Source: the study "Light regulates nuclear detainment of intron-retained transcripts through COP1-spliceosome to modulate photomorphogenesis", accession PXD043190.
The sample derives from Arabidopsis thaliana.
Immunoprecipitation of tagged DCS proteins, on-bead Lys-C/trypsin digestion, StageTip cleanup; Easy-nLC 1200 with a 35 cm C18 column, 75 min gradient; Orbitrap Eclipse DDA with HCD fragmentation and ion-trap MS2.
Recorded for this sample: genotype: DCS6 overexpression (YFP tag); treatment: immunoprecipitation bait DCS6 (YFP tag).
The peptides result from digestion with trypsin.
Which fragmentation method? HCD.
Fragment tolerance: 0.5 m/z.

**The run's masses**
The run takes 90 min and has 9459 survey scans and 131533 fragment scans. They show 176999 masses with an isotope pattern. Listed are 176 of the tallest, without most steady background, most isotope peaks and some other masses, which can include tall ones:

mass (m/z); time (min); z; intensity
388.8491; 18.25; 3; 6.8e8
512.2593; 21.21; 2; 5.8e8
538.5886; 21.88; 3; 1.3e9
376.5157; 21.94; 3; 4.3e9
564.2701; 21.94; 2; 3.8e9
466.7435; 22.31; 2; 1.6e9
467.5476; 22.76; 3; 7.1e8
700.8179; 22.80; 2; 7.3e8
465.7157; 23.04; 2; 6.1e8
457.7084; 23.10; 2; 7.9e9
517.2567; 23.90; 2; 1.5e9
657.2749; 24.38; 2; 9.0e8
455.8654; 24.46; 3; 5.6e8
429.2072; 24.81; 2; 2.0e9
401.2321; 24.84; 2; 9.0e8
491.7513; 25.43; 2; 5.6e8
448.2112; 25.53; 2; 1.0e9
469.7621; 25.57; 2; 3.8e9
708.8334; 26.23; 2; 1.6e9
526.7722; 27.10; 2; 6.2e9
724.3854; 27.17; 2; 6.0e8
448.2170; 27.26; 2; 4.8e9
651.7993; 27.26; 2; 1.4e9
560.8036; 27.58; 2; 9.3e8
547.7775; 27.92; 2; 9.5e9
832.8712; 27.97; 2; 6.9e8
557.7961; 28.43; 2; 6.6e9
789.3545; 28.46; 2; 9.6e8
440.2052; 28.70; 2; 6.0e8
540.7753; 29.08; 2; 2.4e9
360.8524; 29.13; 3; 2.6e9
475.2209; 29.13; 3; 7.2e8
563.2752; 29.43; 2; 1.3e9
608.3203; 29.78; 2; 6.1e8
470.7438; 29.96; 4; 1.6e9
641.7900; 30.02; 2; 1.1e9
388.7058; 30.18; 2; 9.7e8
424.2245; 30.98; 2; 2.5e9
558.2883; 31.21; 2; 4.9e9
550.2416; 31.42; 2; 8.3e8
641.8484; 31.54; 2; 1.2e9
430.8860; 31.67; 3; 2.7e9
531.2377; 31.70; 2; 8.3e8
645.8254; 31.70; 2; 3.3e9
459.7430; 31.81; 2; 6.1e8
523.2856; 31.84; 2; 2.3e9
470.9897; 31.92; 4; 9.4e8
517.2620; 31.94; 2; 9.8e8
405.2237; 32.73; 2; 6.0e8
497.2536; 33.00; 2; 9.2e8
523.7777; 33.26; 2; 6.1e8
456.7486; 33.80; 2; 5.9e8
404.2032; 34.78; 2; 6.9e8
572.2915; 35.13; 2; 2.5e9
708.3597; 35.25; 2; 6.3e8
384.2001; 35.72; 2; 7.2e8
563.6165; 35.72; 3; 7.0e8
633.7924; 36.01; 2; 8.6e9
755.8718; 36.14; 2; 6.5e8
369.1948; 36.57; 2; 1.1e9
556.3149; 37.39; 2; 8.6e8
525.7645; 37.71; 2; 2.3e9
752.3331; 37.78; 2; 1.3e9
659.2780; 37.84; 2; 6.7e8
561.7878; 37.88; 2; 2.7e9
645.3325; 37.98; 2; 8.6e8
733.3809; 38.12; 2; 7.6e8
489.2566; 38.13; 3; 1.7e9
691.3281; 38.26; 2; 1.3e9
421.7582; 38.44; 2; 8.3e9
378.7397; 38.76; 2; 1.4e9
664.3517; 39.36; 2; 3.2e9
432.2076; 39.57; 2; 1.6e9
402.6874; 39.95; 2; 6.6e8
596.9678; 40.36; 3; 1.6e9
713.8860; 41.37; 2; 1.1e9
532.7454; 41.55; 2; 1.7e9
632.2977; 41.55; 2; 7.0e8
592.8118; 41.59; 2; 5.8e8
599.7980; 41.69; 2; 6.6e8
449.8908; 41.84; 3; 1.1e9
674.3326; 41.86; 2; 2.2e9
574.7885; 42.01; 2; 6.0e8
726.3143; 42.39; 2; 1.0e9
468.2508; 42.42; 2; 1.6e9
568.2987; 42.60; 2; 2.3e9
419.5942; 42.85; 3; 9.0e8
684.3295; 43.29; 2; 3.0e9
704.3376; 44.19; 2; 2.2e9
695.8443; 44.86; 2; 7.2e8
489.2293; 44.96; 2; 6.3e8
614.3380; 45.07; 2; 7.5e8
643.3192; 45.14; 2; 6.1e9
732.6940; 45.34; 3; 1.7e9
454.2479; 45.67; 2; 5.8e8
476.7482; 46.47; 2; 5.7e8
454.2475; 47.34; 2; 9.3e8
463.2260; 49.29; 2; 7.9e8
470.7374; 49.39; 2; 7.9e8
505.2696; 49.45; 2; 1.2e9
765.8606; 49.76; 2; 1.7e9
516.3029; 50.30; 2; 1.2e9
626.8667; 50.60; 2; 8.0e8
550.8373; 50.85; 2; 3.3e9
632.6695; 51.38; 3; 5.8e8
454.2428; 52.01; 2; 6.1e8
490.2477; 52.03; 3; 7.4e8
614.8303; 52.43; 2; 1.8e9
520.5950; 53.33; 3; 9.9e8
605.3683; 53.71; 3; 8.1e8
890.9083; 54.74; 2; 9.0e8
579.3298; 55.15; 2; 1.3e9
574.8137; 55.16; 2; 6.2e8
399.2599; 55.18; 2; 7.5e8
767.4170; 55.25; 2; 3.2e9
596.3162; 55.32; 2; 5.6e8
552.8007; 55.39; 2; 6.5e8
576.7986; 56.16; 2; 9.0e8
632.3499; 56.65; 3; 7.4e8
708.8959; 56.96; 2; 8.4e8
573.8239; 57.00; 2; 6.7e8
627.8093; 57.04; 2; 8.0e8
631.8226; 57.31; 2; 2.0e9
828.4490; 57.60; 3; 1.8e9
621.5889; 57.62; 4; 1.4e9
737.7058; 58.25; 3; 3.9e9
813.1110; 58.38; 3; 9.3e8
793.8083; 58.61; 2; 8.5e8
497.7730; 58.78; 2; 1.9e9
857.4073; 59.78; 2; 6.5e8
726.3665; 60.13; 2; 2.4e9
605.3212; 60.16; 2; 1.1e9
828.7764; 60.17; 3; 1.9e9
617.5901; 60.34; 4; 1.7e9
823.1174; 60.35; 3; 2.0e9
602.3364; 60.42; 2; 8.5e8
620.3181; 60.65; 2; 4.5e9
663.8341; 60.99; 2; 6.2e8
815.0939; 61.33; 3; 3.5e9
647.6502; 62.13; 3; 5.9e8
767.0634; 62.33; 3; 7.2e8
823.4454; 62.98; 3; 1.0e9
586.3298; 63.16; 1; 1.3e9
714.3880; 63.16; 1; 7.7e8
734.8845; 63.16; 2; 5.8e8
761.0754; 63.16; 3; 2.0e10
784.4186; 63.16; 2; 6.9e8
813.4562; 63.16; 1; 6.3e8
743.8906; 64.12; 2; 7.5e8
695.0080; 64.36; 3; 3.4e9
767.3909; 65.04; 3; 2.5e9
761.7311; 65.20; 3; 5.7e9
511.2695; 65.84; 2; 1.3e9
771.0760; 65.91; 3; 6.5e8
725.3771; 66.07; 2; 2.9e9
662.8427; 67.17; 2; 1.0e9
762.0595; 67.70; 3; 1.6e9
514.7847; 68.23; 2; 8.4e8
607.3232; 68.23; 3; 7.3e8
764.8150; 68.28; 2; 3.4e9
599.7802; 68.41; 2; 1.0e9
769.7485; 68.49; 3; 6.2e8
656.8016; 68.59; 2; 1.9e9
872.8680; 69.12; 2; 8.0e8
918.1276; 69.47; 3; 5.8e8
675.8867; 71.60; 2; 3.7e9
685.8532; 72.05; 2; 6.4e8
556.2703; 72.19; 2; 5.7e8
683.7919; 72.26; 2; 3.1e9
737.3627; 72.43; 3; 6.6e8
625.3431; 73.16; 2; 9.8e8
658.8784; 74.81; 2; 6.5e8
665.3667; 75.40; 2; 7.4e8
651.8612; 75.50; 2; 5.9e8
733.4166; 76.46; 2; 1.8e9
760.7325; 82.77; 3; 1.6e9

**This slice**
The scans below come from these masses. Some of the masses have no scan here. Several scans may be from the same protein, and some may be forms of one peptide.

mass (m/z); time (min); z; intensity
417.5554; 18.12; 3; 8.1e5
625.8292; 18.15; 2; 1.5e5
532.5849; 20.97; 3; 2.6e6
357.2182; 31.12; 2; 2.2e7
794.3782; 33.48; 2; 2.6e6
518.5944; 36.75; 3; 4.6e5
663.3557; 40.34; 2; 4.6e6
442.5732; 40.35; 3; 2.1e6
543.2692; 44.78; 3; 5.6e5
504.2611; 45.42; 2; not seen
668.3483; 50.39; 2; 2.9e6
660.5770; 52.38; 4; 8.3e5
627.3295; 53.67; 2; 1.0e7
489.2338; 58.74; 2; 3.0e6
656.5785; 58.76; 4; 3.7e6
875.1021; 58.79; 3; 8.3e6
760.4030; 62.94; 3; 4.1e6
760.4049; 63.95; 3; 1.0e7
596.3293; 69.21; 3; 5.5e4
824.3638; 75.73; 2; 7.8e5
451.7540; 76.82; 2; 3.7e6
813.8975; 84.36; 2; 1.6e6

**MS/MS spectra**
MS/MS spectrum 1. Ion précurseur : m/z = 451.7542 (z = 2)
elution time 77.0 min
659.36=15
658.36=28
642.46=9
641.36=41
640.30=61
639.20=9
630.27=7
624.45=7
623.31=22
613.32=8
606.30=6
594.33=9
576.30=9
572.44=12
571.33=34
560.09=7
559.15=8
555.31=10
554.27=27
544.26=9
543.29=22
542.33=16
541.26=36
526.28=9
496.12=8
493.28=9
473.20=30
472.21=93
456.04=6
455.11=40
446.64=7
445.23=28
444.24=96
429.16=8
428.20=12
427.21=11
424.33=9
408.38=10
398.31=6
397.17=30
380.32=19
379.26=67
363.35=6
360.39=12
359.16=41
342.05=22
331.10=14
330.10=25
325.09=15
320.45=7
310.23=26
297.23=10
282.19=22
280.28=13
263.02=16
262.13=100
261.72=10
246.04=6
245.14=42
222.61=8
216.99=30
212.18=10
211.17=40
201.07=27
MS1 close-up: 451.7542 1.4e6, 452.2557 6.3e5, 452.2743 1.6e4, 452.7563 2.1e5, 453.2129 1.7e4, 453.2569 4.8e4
Rank 1: M(+15.99)NPLVSLL, 95%
Annotation: [(245.14, "y2"), (262.13, "b2"), (342.05, "b3-NH3"), (359.16, "b3"), (472.21, "b4"), (473.20, "b4 iso1"), (554.27, "b5-NH3"), (555.31, "b5-NH3 iso1"), (571.33, "b5"), (572.44, "b5 iso1"), (630.27, "a6"), (640.30, "b6-H2O"), (658.36, "b6"), (659.36, "b6 iso1")]

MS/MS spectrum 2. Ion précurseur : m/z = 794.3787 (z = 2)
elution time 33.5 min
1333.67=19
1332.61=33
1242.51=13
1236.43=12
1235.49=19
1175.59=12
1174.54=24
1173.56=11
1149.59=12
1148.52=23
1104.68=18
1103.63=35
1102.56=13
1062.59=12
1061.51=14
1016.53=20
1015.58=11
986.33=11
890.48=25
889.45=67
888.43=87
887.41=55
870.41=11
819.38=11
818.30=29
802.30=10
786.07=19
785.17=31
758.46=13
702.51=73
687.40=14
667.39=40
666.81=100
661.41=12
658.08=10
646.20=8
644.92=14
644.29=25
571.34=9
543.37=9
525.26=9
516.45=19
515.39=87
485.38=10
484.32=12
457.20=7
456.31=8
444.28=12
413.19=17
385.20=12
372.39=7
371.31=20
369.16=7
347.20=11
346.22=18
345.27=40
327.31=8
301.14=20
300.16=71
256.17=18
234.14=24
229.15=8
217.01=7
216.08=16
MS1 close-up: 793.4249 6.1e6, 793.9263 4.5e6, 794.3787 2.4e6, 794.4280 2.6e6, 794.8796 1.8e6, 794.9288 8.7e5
Rank 1: AIAPSSGDSDGDPAISK, 99%
Annotation: [(216.08, "y2-H2O"), (234.14, "y2"), (256.17, "b3"), (347.20, "y3"), (515.39, "y5"), (516.45, "y5 iso1"), (666.81, "y14 2+"), (687.40, "y7"), (702.51, "y15 2+"), (785.17, "precursor-H2O 2+"), (802.30, "y8"), (889.45, "y9"), (890.48, "y9 iso1"), (1061.51, "y11"), (1062.59, "y11 iso1"), (1148.52, "y12"), (1149.59, "y12 iso1"), (1235.49, "y13"), (1236.43, "y13 iso1"), (1332.61, "y14"), (1333.67, "y14 iso1")]

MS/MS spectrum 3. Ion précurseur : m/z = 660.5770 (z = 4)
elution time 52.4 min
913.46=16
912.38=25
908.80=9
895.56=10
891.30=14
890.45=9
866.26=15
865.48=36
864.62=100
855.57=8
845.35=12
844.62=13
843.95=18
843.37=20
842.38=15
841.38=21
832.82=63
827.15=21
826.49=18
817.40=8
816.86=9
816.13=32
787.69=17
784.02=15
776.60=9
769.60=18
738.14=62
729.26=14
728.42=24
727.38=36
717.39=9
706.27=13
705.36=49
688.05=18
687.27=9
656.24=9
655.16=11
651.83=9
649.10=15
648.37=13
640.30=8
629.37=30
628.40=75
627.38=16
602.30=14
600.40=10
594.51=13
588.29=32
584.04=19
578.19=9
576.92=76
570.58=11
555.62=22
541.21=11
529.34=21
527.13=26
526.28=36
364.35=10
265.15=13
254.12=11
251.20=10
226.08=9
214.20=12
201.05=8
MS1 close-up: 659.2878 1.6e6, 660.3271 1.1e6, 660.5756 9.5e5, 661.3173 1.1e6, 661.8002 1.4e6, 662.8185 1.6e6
Rank 1: HLYDVVNAPGVTADVSHM(+15.99)DTGAVVR, 98%
Annotation: [(251.20, "b2"), (265.15, "b4 2+"), (364.35, "b6 2+"), (529.34, "b4"), (576.92, "y17 3+"), (602.30, "y6"), (628.40, "b5"), (629.37, "b5 iso1"), (651.83, "y12 2+"), (687.27, "y13 2+"), (717.39, "y7"), (727.38, "b6"), (738.14, "y14 2+"), (776.60, "b15 2+"), (787.69, "y15 2+"), (816.13, "y16 2+"), (841.38, "b7"), (842.38, "b7 iso1"), (864.62, "y17 2+ or y8"), (912.38, "b8"), (913.46, "b8 iso1")]

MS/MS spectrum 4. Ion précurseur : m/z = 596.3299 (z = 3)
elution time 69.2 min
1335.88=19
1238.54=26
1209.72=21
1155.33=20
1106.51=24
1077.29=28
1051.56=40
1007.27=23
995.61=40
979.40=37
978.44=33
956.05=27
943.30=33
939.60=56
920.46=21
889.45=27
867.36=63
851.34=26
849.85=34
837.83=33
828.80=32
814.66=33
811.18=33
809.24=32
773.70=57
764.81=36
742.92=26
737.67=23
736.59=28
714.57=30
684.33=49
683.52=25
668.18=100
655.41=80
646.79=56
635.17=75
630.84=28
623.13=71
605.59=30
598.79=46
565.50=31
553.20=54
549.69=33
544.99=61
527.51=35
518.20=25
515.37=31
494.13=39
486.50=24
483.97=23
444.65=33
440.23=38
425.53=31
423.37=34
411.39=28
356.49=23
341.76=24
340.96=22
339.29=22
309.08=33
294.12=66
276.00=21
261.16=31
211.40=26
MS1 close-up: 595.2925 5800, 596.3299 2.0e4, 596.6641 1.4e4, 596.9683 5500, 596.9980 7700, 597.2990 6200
Rank 1: LKPLPDQGAMLESIFK, 99%
Annotation: [(276.00, "y2-H2O"), (294.12, "y2"), (339.29, "b3"), (425.53, "b8 2+"), (494.13, "y4"), (623.13, "y5"), (668.18, "y12 2+"), (736.59, "y6"), (773.70, "y14 2+"), (837.83, "y15 2+"), (867.36, "y7"), (920.46, "b9"), (995.61, "y9"), (1051.56, "b10"), (1106.51, "y10-NH3"), (1238.54, "y11")]

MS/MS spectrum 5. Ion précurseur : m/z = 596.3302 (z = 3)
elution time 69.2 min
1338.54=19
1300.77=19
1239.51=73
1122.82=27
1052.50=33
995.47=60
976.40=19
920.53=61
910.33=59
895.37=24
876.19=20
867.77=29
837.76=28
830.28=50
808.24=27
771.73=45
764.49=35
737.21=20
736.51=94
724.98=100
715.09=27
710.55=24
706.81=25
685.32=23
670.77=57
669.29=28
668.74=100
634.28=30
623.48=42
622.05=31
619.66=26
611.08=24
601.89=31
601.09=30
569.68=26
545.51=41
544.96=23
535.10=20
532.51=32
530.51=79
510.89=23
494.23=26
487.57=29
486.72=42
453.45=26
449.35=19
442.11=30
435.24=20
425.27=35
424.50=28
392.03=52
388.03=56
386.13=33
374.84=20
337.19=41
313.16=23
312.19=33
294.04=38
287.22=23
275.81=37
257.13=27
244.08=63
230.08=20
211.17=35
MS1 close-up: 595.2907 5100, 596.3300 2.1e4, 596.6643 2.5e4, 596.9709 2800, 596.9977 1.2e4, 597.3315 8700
The same precursor as scan 4 and at about the same time. Shared peaks include that scan's b8 2+, b9, y2, y4, y5, y6, y9 and y15 2+.
Rank 1: LKPLPDQGAMLESIFK, 99%
Annotation: [(294.04, "y2"), (312.19, "y5 2+"), (425.27, "b8 2+"), (435.24, "b4-NH3"), (494.23, "y4"), (619.66, "y11 2+"), (623.48, "y5"), (668.74, "y12 2+"), (724.98, "y13 2+"), (736.51, "y6"), (837.76, "y15 2+"), (920.53, "b9"), (995.47, "y9")]

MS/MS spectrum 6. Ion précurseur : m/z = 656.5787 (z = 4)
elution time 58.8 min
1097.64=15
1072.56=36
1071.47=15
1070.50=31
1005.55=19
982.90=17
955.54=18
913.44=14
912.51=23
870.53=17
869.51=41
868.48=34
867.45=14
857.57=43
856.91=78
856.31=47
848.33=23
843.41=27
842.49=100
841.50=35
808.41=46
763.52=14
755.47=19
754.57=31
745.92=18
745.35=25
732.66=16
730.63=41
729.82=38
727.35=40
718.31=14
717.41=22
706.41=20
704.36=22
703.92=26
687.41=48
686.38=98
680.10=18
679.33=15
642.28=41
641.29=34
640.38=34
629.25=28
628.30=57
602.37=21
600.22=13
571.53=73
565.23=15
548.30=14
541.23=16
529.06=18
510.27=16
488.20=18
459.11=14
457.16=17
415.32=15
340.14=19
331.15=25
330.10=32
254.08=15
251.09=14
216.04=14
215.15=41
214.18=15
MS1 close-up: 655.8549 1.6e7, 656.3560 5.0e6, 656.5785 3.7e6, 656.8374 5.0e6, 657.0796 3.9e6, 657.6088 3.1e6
Compared with scan 3, the neutral mass is about 15.99 Da lighter. Recurring here: that scan's b2, b4, b5, b7, b8, y6 and y7. Moved by the same mass, divided by the ion's charge: scan 3's y13 2+ to 679.33, y14 2+ to 729.82, y17 3+ to 571.53.
Rank 1: HLYDVVNAPGVTADVSHMDTGAVVR, 99%
Annotation: [(251.09, "b2"), (529.06, "b4"), (571.53, "y17 3+"), (602.37, "y6"), (628.30, "b5"), (629.25, "b5 iso1"), (679.33, "y13 2+"), (717.41, "y7"), (727.35, "b6 or b14 2+"), (729.82, "y14 2+"), (841.50, "b7"), (848.33, "y8"), (856.91, "y17 2+"), (912.51, "b8"), (913.44, "b8 iso1"), (1072.56, "y10")]

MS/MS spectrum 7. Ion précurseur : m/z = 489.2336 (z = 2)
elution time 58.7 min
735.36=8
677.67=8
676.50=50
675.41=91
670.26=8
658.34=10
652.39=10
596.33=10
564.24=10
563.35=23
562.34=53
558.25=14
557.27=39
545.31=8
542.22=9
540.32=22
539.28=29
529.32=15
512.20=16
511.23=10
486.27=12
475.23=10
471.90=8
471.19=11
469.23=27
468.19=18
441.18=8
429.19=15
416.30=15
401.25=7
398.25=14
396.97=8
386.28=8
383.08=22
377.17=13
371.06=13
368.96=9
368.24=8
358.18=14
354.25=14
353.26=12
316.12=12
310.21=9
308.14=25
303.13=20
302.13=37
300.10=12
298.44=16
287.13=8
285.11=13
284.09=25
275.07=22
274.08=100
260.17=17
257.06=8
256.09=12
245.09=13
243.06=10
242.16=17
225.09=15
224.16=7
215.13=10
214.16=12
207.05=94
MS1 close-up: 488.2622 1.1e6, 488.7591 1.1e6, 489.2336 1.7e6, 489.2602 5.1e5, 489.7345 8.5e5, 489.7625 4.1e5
Rank 1: QLEDALTGM, 99%
Annotation: [(207.05, "y2"), (214.16, "a2"), (224.16, "b2-H2O"), (225.09, "b2-NH3"), (242.16, "b2"), (308.14, "y3"), (353.26, "b3-H2O"), (354.25, "b3-NH3"), (371.06, "b3"), (468.19, "b4-H2O"), (469.23, "b4-NH3"), (486.27, "b4"), (539.28, "b5-H2O"), (557.27, "b5"), (558.25, "b5 iso1"), (652.39, "b6-H2O"), (670.26, "b6")]

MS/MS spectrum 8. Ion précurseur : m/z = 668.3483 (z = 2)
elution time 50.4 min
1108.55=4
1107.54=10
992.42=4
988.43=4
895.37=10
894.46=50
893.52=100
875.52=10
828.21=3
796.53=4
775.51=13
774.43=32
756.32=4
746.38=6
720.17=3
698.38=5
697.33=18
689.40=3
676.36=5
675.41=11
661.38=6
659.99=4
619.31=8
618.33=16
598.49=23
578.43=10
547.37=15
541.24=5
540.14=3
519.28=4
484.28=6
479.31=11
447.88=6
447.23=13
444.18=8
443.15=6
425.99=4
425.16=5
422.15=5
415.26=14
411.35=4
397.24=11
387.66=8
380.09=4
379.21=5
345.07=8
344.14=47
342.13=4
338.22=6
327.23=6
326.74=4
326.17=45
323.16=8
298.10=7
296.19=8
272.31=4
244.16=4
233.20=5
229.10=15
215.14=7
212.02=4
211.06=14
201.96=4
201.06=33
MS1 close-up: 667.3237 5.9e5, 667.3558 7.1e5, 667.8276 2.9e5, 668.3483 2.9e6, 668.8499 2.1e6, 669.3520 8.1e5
Rank 1: EVDVPVVGGHAGVT, 99%
Annotation: [(201.06, "a2"), (211.06, "b2-H2O"), (229.10, "b2"), (326.17, "b3-H2O"), (344.14, "b3"), (415.26, "a4"), (425.16, "b4-H2O"), (443.15, "b4"), (447.23, "y10 2+"), (484.28, "y5"), (540.14, "b5"), (541.24, "y6"), (697.33, "y8"), (698.38, "y8 iso1"), (796.53, "y9"), (875.52, "y10-H2O"), (893.52, "y10"), (894.46, "y10 iso1"), (1107.54, "y12"), (1108.55, "y12 iso1")]

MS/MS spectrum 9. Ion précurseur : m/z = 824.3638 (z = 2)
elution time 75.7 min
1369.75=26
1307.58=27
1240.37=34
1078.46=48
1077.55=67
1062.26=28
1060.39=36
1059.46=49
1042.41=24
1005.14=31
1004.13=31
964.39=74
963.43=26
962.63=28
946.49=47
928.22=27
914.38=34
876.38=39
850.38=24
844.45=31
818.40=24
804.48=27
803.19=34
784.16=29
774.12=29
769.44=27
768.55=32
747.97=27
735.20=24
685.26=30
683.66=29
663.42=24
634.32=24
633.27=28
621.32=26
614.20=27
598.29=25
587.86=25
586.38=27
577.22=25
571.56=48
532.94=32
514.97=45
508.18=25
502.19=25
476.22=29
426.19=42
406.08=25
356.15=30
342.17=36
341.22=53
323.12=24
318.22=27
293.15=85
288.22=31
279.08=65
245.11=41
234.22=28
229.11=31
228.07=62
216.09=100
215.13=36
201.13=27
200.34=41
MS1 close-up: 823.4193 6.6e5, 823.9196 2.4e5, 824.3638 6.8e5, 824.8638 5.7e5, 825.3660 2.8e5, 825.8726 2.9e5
Rank 1: SQMGETTDGGLYEIF, 99%
Annotation: [(216.09, "b2"), (279.08, "y2"), (735.20, "b7"), (850.38, "b8"), (964.39, "b10"), (1059.46, "b11-H2O"), (1060.39, "b11-H2O iso1"), (1077.55, "b11"), (1078.46, "b11 iso1"), (1240.37, "b12"), (1369.75, "b13")]

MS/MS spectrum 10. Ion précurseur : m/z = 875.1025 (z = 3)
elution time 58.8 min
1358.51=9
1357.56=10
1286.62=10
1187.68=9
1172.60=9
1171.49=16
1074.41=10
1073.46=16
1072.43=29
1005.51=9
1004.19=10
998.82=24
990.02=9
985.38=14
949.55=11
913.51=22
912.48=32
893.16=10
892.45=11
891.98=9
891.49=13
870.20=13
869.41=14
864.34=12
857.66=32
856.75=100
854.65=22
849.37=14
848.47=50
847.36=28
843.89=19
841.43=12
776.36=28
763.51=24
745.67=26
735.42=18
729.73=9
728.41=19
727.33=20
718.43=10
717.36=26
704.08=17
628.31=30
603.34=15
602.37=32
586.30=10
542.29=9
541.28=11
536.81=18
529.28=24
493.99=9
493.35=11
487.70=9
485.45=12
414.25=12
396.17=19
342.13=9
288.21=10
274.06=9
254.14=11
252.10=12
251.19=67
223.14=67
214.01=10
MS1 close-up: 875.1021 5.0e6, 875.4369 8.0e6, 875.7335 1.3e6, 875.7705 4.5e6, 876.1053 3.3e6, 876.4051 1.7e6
The same neutral mass as scan 6, in a different charge state and at about the same time. Recurring here: that scan's b7, b8, y6, y7, y8, y10, y14 2+ and y17 2+.
Rank 1: HLYDVVNAPGVTADVSHMDTGAVVR, 99%
Annotation: [(223.14, "a2"), (251.19, "b2"), (274.06, "y2"), (396.17, "b3-H2O"), (414.25, "b3"), (493.35, "y9 2+"), (529.28, "b4"), (536.81, "y10 2+"), (586.30, "y11 2+"), (602.37, "y6"), (603.34, "y6 iso1"), (628.31, "b5"), (717.36, "y7"), (718.43, "y7 iso1"), (727.33, "b6 or b14 2+"), (729.73, "y14 2+"), (776.36, "b15 2+"), (841.43, "b7"), (848.47, "y8"), (849.37, "y8 iso1"), (856.75, "y17 2+"), (869.41, "precursor-H2O 3+"), (891.98, "y18 2+"), (912.48, "b8"), (913.51, "b8 iso1"), (985.38, "y9"), (998.82, "y20 2+"), (1072.43, "y10"), (1073.46, "y10 iso1"), (1171.49, "y11"), (1172.60, "y11 iso1"), (1286.62, "y12"), (1357.56, "y13"), (1358.51, "y13 iso1")]

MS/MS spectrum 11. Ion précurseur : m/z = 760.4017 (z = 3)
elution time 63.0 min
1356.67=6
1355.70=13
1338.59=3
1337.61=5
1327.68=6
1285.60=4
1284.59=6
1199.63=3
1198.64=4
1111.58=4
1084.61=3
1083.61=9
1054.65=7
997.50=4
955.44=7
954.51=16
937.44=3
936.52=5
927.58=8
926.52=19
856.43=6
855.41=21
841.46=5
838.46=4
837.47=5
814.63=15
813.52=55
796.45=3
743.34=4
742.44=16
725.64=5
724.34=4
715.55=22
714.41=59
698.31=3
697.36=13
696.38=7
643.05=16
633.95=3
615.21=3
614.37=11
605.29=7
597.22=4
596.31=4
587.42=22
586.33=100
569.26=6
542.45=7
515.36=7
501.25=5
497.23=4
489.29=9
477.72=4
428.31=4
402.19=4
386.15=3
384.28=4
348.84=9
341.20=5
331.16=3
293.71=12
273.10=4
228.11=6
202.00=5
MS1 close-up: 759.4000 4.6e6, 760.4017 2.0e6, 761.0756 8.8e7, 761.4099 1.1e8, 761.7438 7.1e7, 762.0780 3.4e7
Rank 1: LQQESTPVKPSAGLKEHSSQK, 75%; alternatively anything else, 25%
Annotation: [(293.71, "y5 2+ or b5 2+"), (586.33, "y5 or b5"), (633.95, "b12 2+"), (697.36, "y6-H2O"), (855.41, "a8"), (1083.61, "y20 2+")]

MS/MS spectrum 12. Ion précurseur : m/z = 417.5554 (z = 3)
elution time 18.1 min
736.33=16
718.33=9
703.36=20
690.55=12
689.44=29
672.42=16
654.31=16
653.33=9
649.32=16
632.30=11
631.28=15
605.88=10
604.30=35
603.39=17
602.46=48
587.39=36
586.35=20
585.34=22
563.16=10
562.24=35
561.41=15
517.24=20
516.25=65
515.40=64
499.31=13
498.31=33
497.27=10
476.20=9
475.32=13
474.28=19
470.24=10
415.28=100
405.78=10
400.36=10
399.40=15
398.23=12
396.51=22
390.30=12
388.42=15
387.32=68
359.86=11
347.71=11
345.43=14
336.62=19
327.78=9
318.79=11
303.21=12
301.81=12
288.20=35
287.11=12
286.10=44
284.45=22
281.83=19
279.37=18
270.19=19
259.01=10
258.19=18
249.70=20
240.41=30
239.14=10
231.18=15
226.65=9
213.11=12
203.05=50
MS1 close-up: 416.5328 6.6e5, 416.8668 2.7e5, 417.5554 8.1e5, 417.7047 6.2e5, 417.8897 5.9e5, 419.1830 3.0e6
Rank 1: REEM(+15.99)SSVLRK, 99%
Annotation: [(258.19, "a2 or y4 2+"), (281.83, "b4 2+"), (286.10, "b2"), (301.81, "y5 2+"), (303.21, "y2"), (345.43, "y6 2+"), (387.32, "a3"), (398.23, "b3-NH3 or y3-H2O"), (415.28, "b3"), (515.40, "y4"), (562.24, "b4"), (563.16, "b4 iso1"), (602.46, "y5"), (603.39, "y5 iso1"), (649.32, "b5"), (689.44, "y6"), (690.55, "y6 iso1"), (736.33, "b6")]

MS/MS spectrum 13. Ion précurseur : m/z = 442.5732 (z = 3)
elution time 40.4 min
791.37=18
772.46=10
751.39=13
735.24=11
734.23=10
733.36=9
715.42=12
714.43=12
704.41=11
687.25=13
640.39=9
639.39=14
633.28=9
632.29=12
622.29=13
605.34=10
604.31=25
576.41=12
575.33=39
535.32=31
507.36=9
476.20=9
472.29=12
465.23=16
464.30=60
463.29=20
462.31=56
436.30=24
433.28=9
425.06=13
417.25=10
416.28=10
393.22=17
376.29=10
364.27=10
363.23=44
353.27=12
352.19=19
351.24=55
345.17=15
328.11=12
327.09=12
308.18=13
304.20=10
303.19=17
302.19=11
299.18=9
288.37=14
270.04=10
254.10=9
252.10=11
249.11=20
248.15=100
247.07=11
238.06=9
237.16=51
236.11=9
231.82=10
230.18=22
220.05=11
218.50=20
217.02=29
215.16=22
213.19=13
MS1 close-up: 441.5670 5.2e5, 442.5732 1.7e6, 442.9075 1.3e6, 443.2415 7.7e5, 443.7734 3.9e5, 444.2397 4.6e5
Rank 1: VHNLASEIVDTK, 99%
Annotation: [(230.18, "y2-H2O"), (237.16, "b2"), (248.15, "y2"), (345.17, "y3-H2O"), (351.24, "b3"), (352.19, "b3 iso1"), (363.23, "y3"), (364.27, "y3 iso1"), (376.29, "b7 2+"), (462.31, "y4"), (463.29, "y4 iso1"), (464.30, "b4"), (465.23, "b4 iso1"), (535.32, "b5"), (575.33, "y5"), (576.41, "y5 iso1"), (622.29, "b6"), (704.41, "y6"), (751.39, "b7"), (791.37, "y7")]

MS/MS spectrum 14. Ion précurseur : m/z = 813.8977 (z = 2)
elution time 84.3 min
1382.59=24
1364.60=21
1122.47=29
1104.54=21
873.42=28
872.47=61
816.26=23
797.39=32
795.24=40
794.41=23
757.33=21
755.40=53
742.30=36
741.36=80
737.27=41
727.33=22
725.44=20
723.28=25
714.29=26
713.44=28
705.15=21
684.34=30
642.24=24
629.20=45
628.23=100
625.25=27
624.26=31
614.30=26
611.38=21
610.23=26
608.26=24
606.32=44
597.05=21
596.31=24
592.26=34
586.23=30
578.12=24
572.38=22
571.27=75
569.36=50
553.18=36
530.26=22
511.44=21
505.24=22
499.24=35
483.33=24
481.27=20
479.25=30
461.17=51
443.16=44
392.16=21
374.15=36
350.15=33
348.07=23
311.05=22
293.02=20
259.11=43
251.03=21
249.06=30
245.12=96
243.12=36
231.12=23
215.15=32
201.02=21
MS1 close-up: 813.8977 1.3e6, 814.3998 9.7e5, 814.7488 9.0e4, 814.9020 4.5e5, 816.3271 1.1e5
Rank 1: EFDSYLGPGSSLEIL, 90%
Annotation: [(245.12, "y2"), (249.06, "a2"), (259.11, "b2-H2O"), (374.15, "y3"), (392.16, "b3"), (461.17, "b4-H2O"), (479.25, "b4"), (614.30, "a5"), (624.26, "b5-H2O"), (642.24, "b5"), (727.33, "a6"), (737.27, "b6-H2O"), (755.40, "b6"), (794.41, "b7-H2O"), (872.47, "y9"), (873.42, "y9 iso1"), (1122.47, "b11-H2O"), (1364.60, "b13-H2O"), (1382.59, "b13")]

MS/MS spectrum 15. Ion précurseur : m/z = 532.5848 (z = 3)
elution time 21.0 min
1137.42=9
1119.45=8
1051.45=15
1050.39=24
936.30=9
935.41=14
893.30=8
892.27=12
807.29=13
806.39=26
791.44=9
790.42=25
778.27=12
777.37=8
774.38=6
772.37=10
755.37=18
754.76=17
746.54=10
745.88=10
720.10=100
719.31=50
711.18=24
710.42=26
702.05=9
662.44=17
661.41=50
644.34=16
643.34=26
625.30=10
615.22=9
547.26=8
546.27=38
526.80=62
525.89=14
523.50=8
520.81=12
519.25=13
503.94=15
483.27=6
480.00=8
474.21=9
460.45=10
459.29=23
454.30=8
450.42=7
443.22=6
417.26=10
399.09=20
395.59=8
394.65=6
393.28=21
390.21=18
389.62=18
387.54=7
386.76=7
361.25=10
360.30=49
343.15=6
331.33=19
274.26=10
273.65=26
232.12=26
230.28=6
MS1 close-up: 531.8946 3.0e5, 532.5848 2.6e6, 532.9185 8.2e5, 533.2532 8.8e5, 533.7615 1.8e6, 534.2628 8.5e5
Rank 1: unknown

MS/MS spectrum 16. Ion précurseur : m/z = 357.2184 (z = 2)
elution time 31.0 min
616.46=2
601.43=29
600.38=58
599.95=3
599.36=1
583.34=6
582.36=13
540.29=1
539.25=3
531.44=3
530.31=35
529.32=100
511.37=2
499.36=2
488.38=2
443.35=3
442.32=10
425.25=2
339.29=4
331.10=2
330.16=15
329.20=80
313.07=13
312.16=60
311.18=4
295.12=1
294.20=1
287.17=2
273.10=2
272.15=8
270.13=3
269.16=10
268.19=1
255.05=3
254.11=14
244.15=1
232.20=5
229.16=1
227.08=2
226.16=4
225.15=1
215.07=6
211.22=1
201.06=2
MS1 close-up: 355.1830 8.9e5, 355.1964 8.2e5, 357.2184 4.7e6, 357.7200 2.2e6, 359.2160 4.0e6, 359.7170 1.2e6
Rank 1: LASIPGR, 95%
Annotation: [(215.07, "y2-NH3"), (232.20, "y2"), (254.11, "b3-H2O"), (272.15, "b3"), (311.18, "y3-H2O"), (312.16, "y3-NH3"), (329.20, "y3"), (425.25, "y4-NH3"), (442.32, "y4"), (443.35, "y4 iso1"), (529.32, "y5"), (530.31, "y5 iso1"), (539.25, "b6"), (540.29, "b6 iso1"), (582.36, "y6-H2O"), (600.38, "y6"), (601.43, "y6 iso1")]

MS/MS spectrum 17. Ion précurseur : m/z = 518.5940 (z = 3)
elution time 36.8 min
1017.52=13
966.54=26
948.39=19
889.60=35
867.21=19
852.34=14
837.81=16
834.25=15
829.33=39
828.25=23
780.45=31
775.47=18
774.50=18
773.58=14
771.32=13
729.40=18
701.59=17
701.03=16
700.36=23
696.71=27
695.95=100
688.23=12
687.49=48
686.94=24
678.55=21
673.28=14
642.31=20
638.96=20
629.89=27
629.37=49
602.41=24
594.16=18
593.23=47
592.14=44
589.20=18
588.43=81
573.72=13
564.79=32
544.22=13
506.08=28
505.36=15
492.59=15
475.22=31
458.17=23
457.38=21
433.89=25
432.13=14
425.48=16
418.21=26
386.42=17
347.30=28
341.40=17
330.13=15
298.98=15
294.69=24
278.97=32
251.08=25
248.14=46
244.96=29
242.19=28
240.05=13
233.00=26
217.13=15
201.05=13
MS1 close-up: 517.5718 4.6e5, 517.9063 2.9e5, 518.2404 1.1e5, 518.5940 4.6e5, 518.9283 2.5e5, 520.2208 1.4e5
Rank 1: YDEEKDSVLQVTK, 99%
Annotation: [(248.14, "y2"), (251.08, "a2"), (278.97, "b2"), (347.30, "y3"), (475.22, "y4"), (588.43, "y5"), (687.49, "y6"), (695.95, "y12 2+"), (774.50, "y7"), (780.45, "b6"), (867.21, "b7"), (889.60, "y8"), (966.54, "b8"), (1017.52, "y9")]

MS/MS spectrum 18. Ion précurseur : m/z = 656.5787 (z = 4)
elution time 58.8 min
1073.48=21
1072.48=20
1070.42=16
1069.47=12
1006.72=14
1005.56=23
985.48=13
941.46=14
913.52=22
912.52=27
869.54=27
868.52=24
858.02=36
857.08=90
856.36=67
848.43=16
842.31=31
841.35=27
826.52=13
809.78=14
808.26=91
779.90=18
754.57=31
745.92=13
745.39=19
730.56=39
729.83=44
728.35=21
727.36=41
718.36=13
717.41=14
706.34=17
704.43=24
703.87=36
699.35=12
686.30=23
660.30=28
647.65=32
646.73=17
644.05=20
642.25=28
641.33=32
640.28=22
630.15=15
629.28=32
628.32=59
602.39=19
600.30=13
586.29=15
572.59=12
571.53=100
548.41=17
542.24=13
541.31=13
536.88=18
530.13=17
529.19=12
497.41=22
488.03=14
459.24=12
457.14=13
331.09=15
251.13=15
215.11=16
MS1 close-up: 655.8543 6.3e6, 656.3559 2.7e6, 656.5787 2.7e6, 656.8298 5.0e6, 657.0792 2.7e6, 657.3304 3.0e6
Same precursor as scan 6 and at about the same time. Shared peaks include scan 6's b7, b8, y6, y7, y8, y10, y14 2+ and y17 3+.
Rank 1: HLYDVVNAPGVTADVSHMDTGAVVR, 99%
Annotation: [(251.13, "b2"), (529.19, "b4"), (536.88, "y10 2+"), (571.53, "y17 3+"), (602.39, "y6"), (628.32, "b5"), (629.28, "b5 iso1"), (644.05, "y12 2+"), (717.41, "y7"), (727.36, "b6 or b14 2+"), (729.83, "y14 2+"), (808.26, "y16 2+"), (841.35, "b7"), (848.43, "y8"), (856.36, "y17 2+"), (912.52, "b8"), (985.48, "y9"), (1072.48, "y10")]

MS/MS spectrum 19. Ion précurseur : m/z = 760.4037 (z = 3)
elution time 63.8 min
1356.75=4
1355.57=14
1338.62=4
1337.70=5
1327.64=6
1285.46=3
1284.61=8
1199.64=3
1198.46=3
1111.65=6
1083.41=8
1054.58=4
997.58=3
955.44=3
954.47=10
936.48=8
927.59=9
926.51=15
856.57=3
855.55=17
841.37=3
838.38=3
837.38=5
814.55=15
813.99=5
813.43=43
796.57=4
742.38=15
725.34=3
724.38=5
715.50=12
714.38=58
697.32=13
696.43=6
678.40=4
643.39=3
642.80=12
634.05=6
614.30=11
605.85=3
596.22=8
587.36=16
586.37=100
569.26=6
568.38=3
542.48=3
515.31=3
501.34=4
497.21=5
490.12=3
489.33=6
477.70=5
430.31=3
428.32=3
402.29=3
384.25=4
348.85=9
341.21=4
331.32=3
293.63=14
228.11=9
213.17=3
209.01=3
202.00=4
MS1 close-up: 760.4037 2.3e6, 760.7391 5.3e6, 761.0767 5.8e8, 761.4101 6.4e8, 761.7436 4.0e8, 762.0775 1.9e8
Rank 1: LQQESTPVKPSAGLKEHSSQK, 90%
Annotation: [(293.63, "y5 2+ or b5 2+"), (586.37, "y5 or b5"), (634.05, "b12 2+"), (697.32, "y6-H2O"), (855.55, "a8")]

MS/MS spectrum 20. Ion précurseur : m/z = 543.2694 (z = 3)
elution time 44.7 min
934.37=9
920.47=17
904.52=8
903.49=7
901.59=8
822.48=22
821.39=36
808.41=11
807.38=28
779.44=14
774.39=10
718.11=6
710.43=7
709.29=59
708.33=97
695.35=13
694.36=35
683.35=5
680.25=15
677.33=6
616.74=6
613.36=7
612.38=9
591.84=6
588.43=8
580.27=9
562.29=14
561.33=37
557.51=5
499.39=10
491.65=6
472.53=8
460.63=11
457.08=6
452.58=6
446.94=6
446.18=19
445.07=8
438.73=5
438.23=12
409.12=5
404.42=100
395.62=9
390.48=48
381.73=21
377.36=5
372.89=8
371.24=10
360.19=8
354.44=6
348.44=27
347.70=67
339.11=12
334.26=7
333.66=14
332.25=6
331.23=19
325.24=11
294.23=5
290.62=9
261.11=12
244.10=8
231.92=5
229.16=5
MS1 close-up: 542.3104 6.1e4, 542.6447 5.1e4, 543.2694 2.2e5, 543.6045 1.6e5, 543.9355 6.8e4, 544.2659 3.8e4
Rank 1: DRHNGNLLFDDVGR, 99%
Annotation: [(244.10, "a2"), (290.62, "b5 2+"), (331.23, "y3"), (347.70, "b6 2+"), (404.42, "b7 2+"), (409.12, "b3"), (446.18, "y4"), (561.33, "y5"), (580.27, "b5"), (591.84, "b10 2+"), (677.33, "b6-NH3"), (694.36, "b6"), (695.35, "b6 iso1"), (708.33, "y6"), (807.38, "b7"), (808.41, "b7 iso1"), (821.39, "y7"), (822.48, "y7 iso1"), (903.49, "b8-NH3"), (920.47, "b8"), (934.37, "y8")]

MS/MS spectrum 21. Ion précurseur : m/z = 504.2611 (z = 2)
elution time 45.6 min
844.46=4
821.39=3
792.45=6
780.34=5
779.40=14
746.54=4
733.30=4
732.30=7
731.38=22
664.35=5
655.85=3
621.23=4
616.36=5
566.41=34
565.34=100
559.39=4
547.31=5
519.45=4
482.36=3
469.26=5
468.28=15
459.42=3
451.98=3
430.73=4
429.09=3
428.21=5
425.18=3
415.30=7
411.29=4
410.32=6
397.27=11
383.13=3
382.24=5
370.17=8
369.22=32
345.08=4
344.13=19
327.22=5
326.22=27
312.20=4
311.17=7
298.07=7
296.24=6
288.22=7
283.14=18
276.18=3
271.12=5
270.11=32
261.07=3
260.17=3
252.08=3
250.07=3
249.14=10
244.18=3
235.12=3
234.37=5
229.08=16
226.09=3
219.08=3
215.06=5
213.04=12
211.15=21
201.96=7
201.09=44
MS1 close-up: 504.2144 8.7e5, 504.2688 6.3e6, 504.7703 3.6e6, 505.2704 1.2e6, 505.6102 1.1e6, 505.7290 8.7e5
Relative to scan 8, the neutral mass is about 328.17 Da lighter. Shared peaks include scan 8's b2 and b3. Shifted by that mass, divided by the ion's charge: that scan's y6 to 213.04 (y2 here), y8 to 369.22 (y4 here), y9 to 468.28 (y5 here), y10 to 565.34 (y6 here), y10 2+ to 283.14 (y6 2+ here).
Rank 1: EVDVPVVGGH, 99%
Annotation: [(201.09, "a2"), (211.15, "b2-H2O"), (213.04, "y2"), (229.08, "b2"), (252.08, "y3-H2O"), (270.11, "y3"), (283.14, "y6 2+"), (326.22, "b3-H2O"), (344.13, "b3"), (369.22, "y4"), (370.17, "y4 iso1"), (415.30, "a4"), (425.18, "b4-H2O"), (468.28, "y5"), (469.26, "y5 iso1"), (565.34, "y6"), (566.41, "y6 iso1"), (621.23, "b6-H2O"), (664.35, "y7"), (779.40, "y8"), (780.34, "y8 iso1")]

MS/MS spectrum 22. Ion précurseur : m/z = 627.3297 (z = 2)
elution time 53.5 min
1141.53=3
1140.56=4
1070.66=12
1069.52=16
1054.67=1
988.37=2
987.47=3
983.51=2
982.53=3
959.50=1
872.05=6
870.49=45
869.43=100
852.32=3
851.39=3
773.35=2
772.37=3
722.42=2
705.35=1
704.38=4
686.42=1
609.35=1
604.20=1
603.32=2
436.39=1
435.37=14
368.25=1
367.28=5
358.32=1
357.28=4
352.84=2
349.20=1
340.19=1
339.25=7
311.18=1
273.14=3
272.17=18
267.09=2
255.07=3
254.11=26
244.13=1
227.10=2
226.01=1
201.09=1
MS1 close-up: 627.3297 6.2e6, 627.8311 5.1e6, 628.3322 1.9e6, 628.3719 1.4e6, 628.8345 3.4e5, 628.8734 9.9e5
Compared with scan 16, the neutral mass is about 540.22 Da heavier. Recurring here: scan 16's b3. Moved by the same mass: that scan's y2 to 772.37 (y6 here), y3 to 869.43 (y7 here), y4 to 982.53 (y8 here), y5 to 1069.52 (y9 here), y6 to 1140.56 (y10 here).
Rank 1: LASIPGRYETF, 99%
Annotation: [(244.13, "a3"), (254.11, "b3-H2O"), (267.09, "y2"), (272.17, "b3"), (357.28, "a4"), (367.28, "b4-H2O"), (368.25, "b4-H2O iso1"), (435.37, "y7 2+"), (772.37, "y6"), (773.35, "y6 iso1"), (851.39, "y7-H2O"), (852.32, "y7-NH3"), (869.43, "y7"), (870.49, "y7 iso1"), (982.53, "y8"), (983.51, "y8 iso1"), (987.47, "b9"), (988.37, "b9 iso1"), (1069.52, "y9"), (1070.66, "y9 iso1"), (1140.56, "y10"), (1141.53, "y10 iso1")]

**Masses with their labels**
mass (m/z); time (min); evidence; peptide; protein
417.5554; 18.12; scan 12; REEM(+15.99)SSVLRK; RPL36C (or a close relative)
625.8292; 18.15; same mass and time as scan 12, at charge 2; REEM(+15.99)SSVLRK; RPL36C (or a close relative)
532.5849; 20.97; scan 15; no label; -
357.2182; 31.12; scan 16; LASIPGR; Mitochondrial ATP synthase subunit G protein (A0A5S9XWZ1)
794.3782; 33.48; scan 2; AIAPSSGDSDGDPAISK; PI4KA1
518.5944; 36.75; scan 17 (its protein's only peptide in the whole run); YDEEKDSVLQVTK; ENODL13 (rests on one peptide)
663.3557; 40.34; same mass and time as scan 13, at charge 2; VHNLASEIVDTK; At5g02940
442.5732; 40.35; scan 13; VHNLASEIVDTK; At5g02940
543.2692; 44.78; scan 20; DRHNGNLLFDDVGR; PI4KA1 (or a close relative)
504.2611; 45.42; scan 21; EVDVPVVGGH; PMDH2
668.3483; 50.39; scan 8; EVDVPVVGGHAGVT; PMDH2
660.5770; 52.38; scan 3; HLYDVVNAPGVTADVSHM(+15.99)DTGAVVR; PMDH2
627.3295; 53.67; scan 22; LASIPGRYETF; Mitochondrial ATP synthase subunit G protein (A0A5S9XWZ1)
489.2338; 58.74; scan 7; QLEDALTGM; PMDH2
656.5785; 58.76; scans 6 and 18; HLYDVVNAPGVTADVSHMDTGAVVR; PMDH2
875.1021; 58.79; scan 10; HLYDVVNAPGVTADVSHMDTGAVVR; PMDH2
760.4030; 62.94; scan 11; LQQESTPVKPSAGLKEHSSQK (uncertain); hypothetical protein (A0A7G2F229), if the peptide is right
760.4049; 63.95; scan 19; LQQESTPVKPSAGLKEHSSQK; hypothetical protein (A0A7G2F229)
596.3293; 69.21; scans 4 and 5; LKPLPDQGAMLESIFK; a variant or close relative of PI4KA1
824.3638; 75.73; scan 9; SQMGETTDGGLYEIF; PI4KA1 (or a close relative)
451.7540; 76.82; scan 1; M(+15.99)NPLVSLL; PMDH2
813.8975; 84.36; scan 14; EFDSYLGPGSSLEIL; At5g02940

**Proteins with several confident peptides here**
- Scans 1, 3, 6, 7, 8, 10, 18 and 21: 5 peptides of Malate dehydrogenase 2, peroxisomal (PMDH2, Q9ZP05). These scans cover residues 64-96, 103-111 and 209-222 of its 354 residues.
- Scans 2, 4, 5, 9 and 20: 4 peptides of Phosphatidylinositol 4-kinase alpha 1 (PI4KA1, Q9SXA1) or of its close relatives.
- Scans 13 and 14: 2 peptides of Putative ion channel POLLUX-like 1 (At5g02940, Q8VZM7). These scans cover residues 568-582 and 680-691 of its 813 residues.
- Scans 16 and 22: 2 peptides of Mitochondrial ATP synthase subunit G protein (C24_LOCUS19633, A0A5S9XWZ1). These scans cover residues 78-88 of its 141 residues.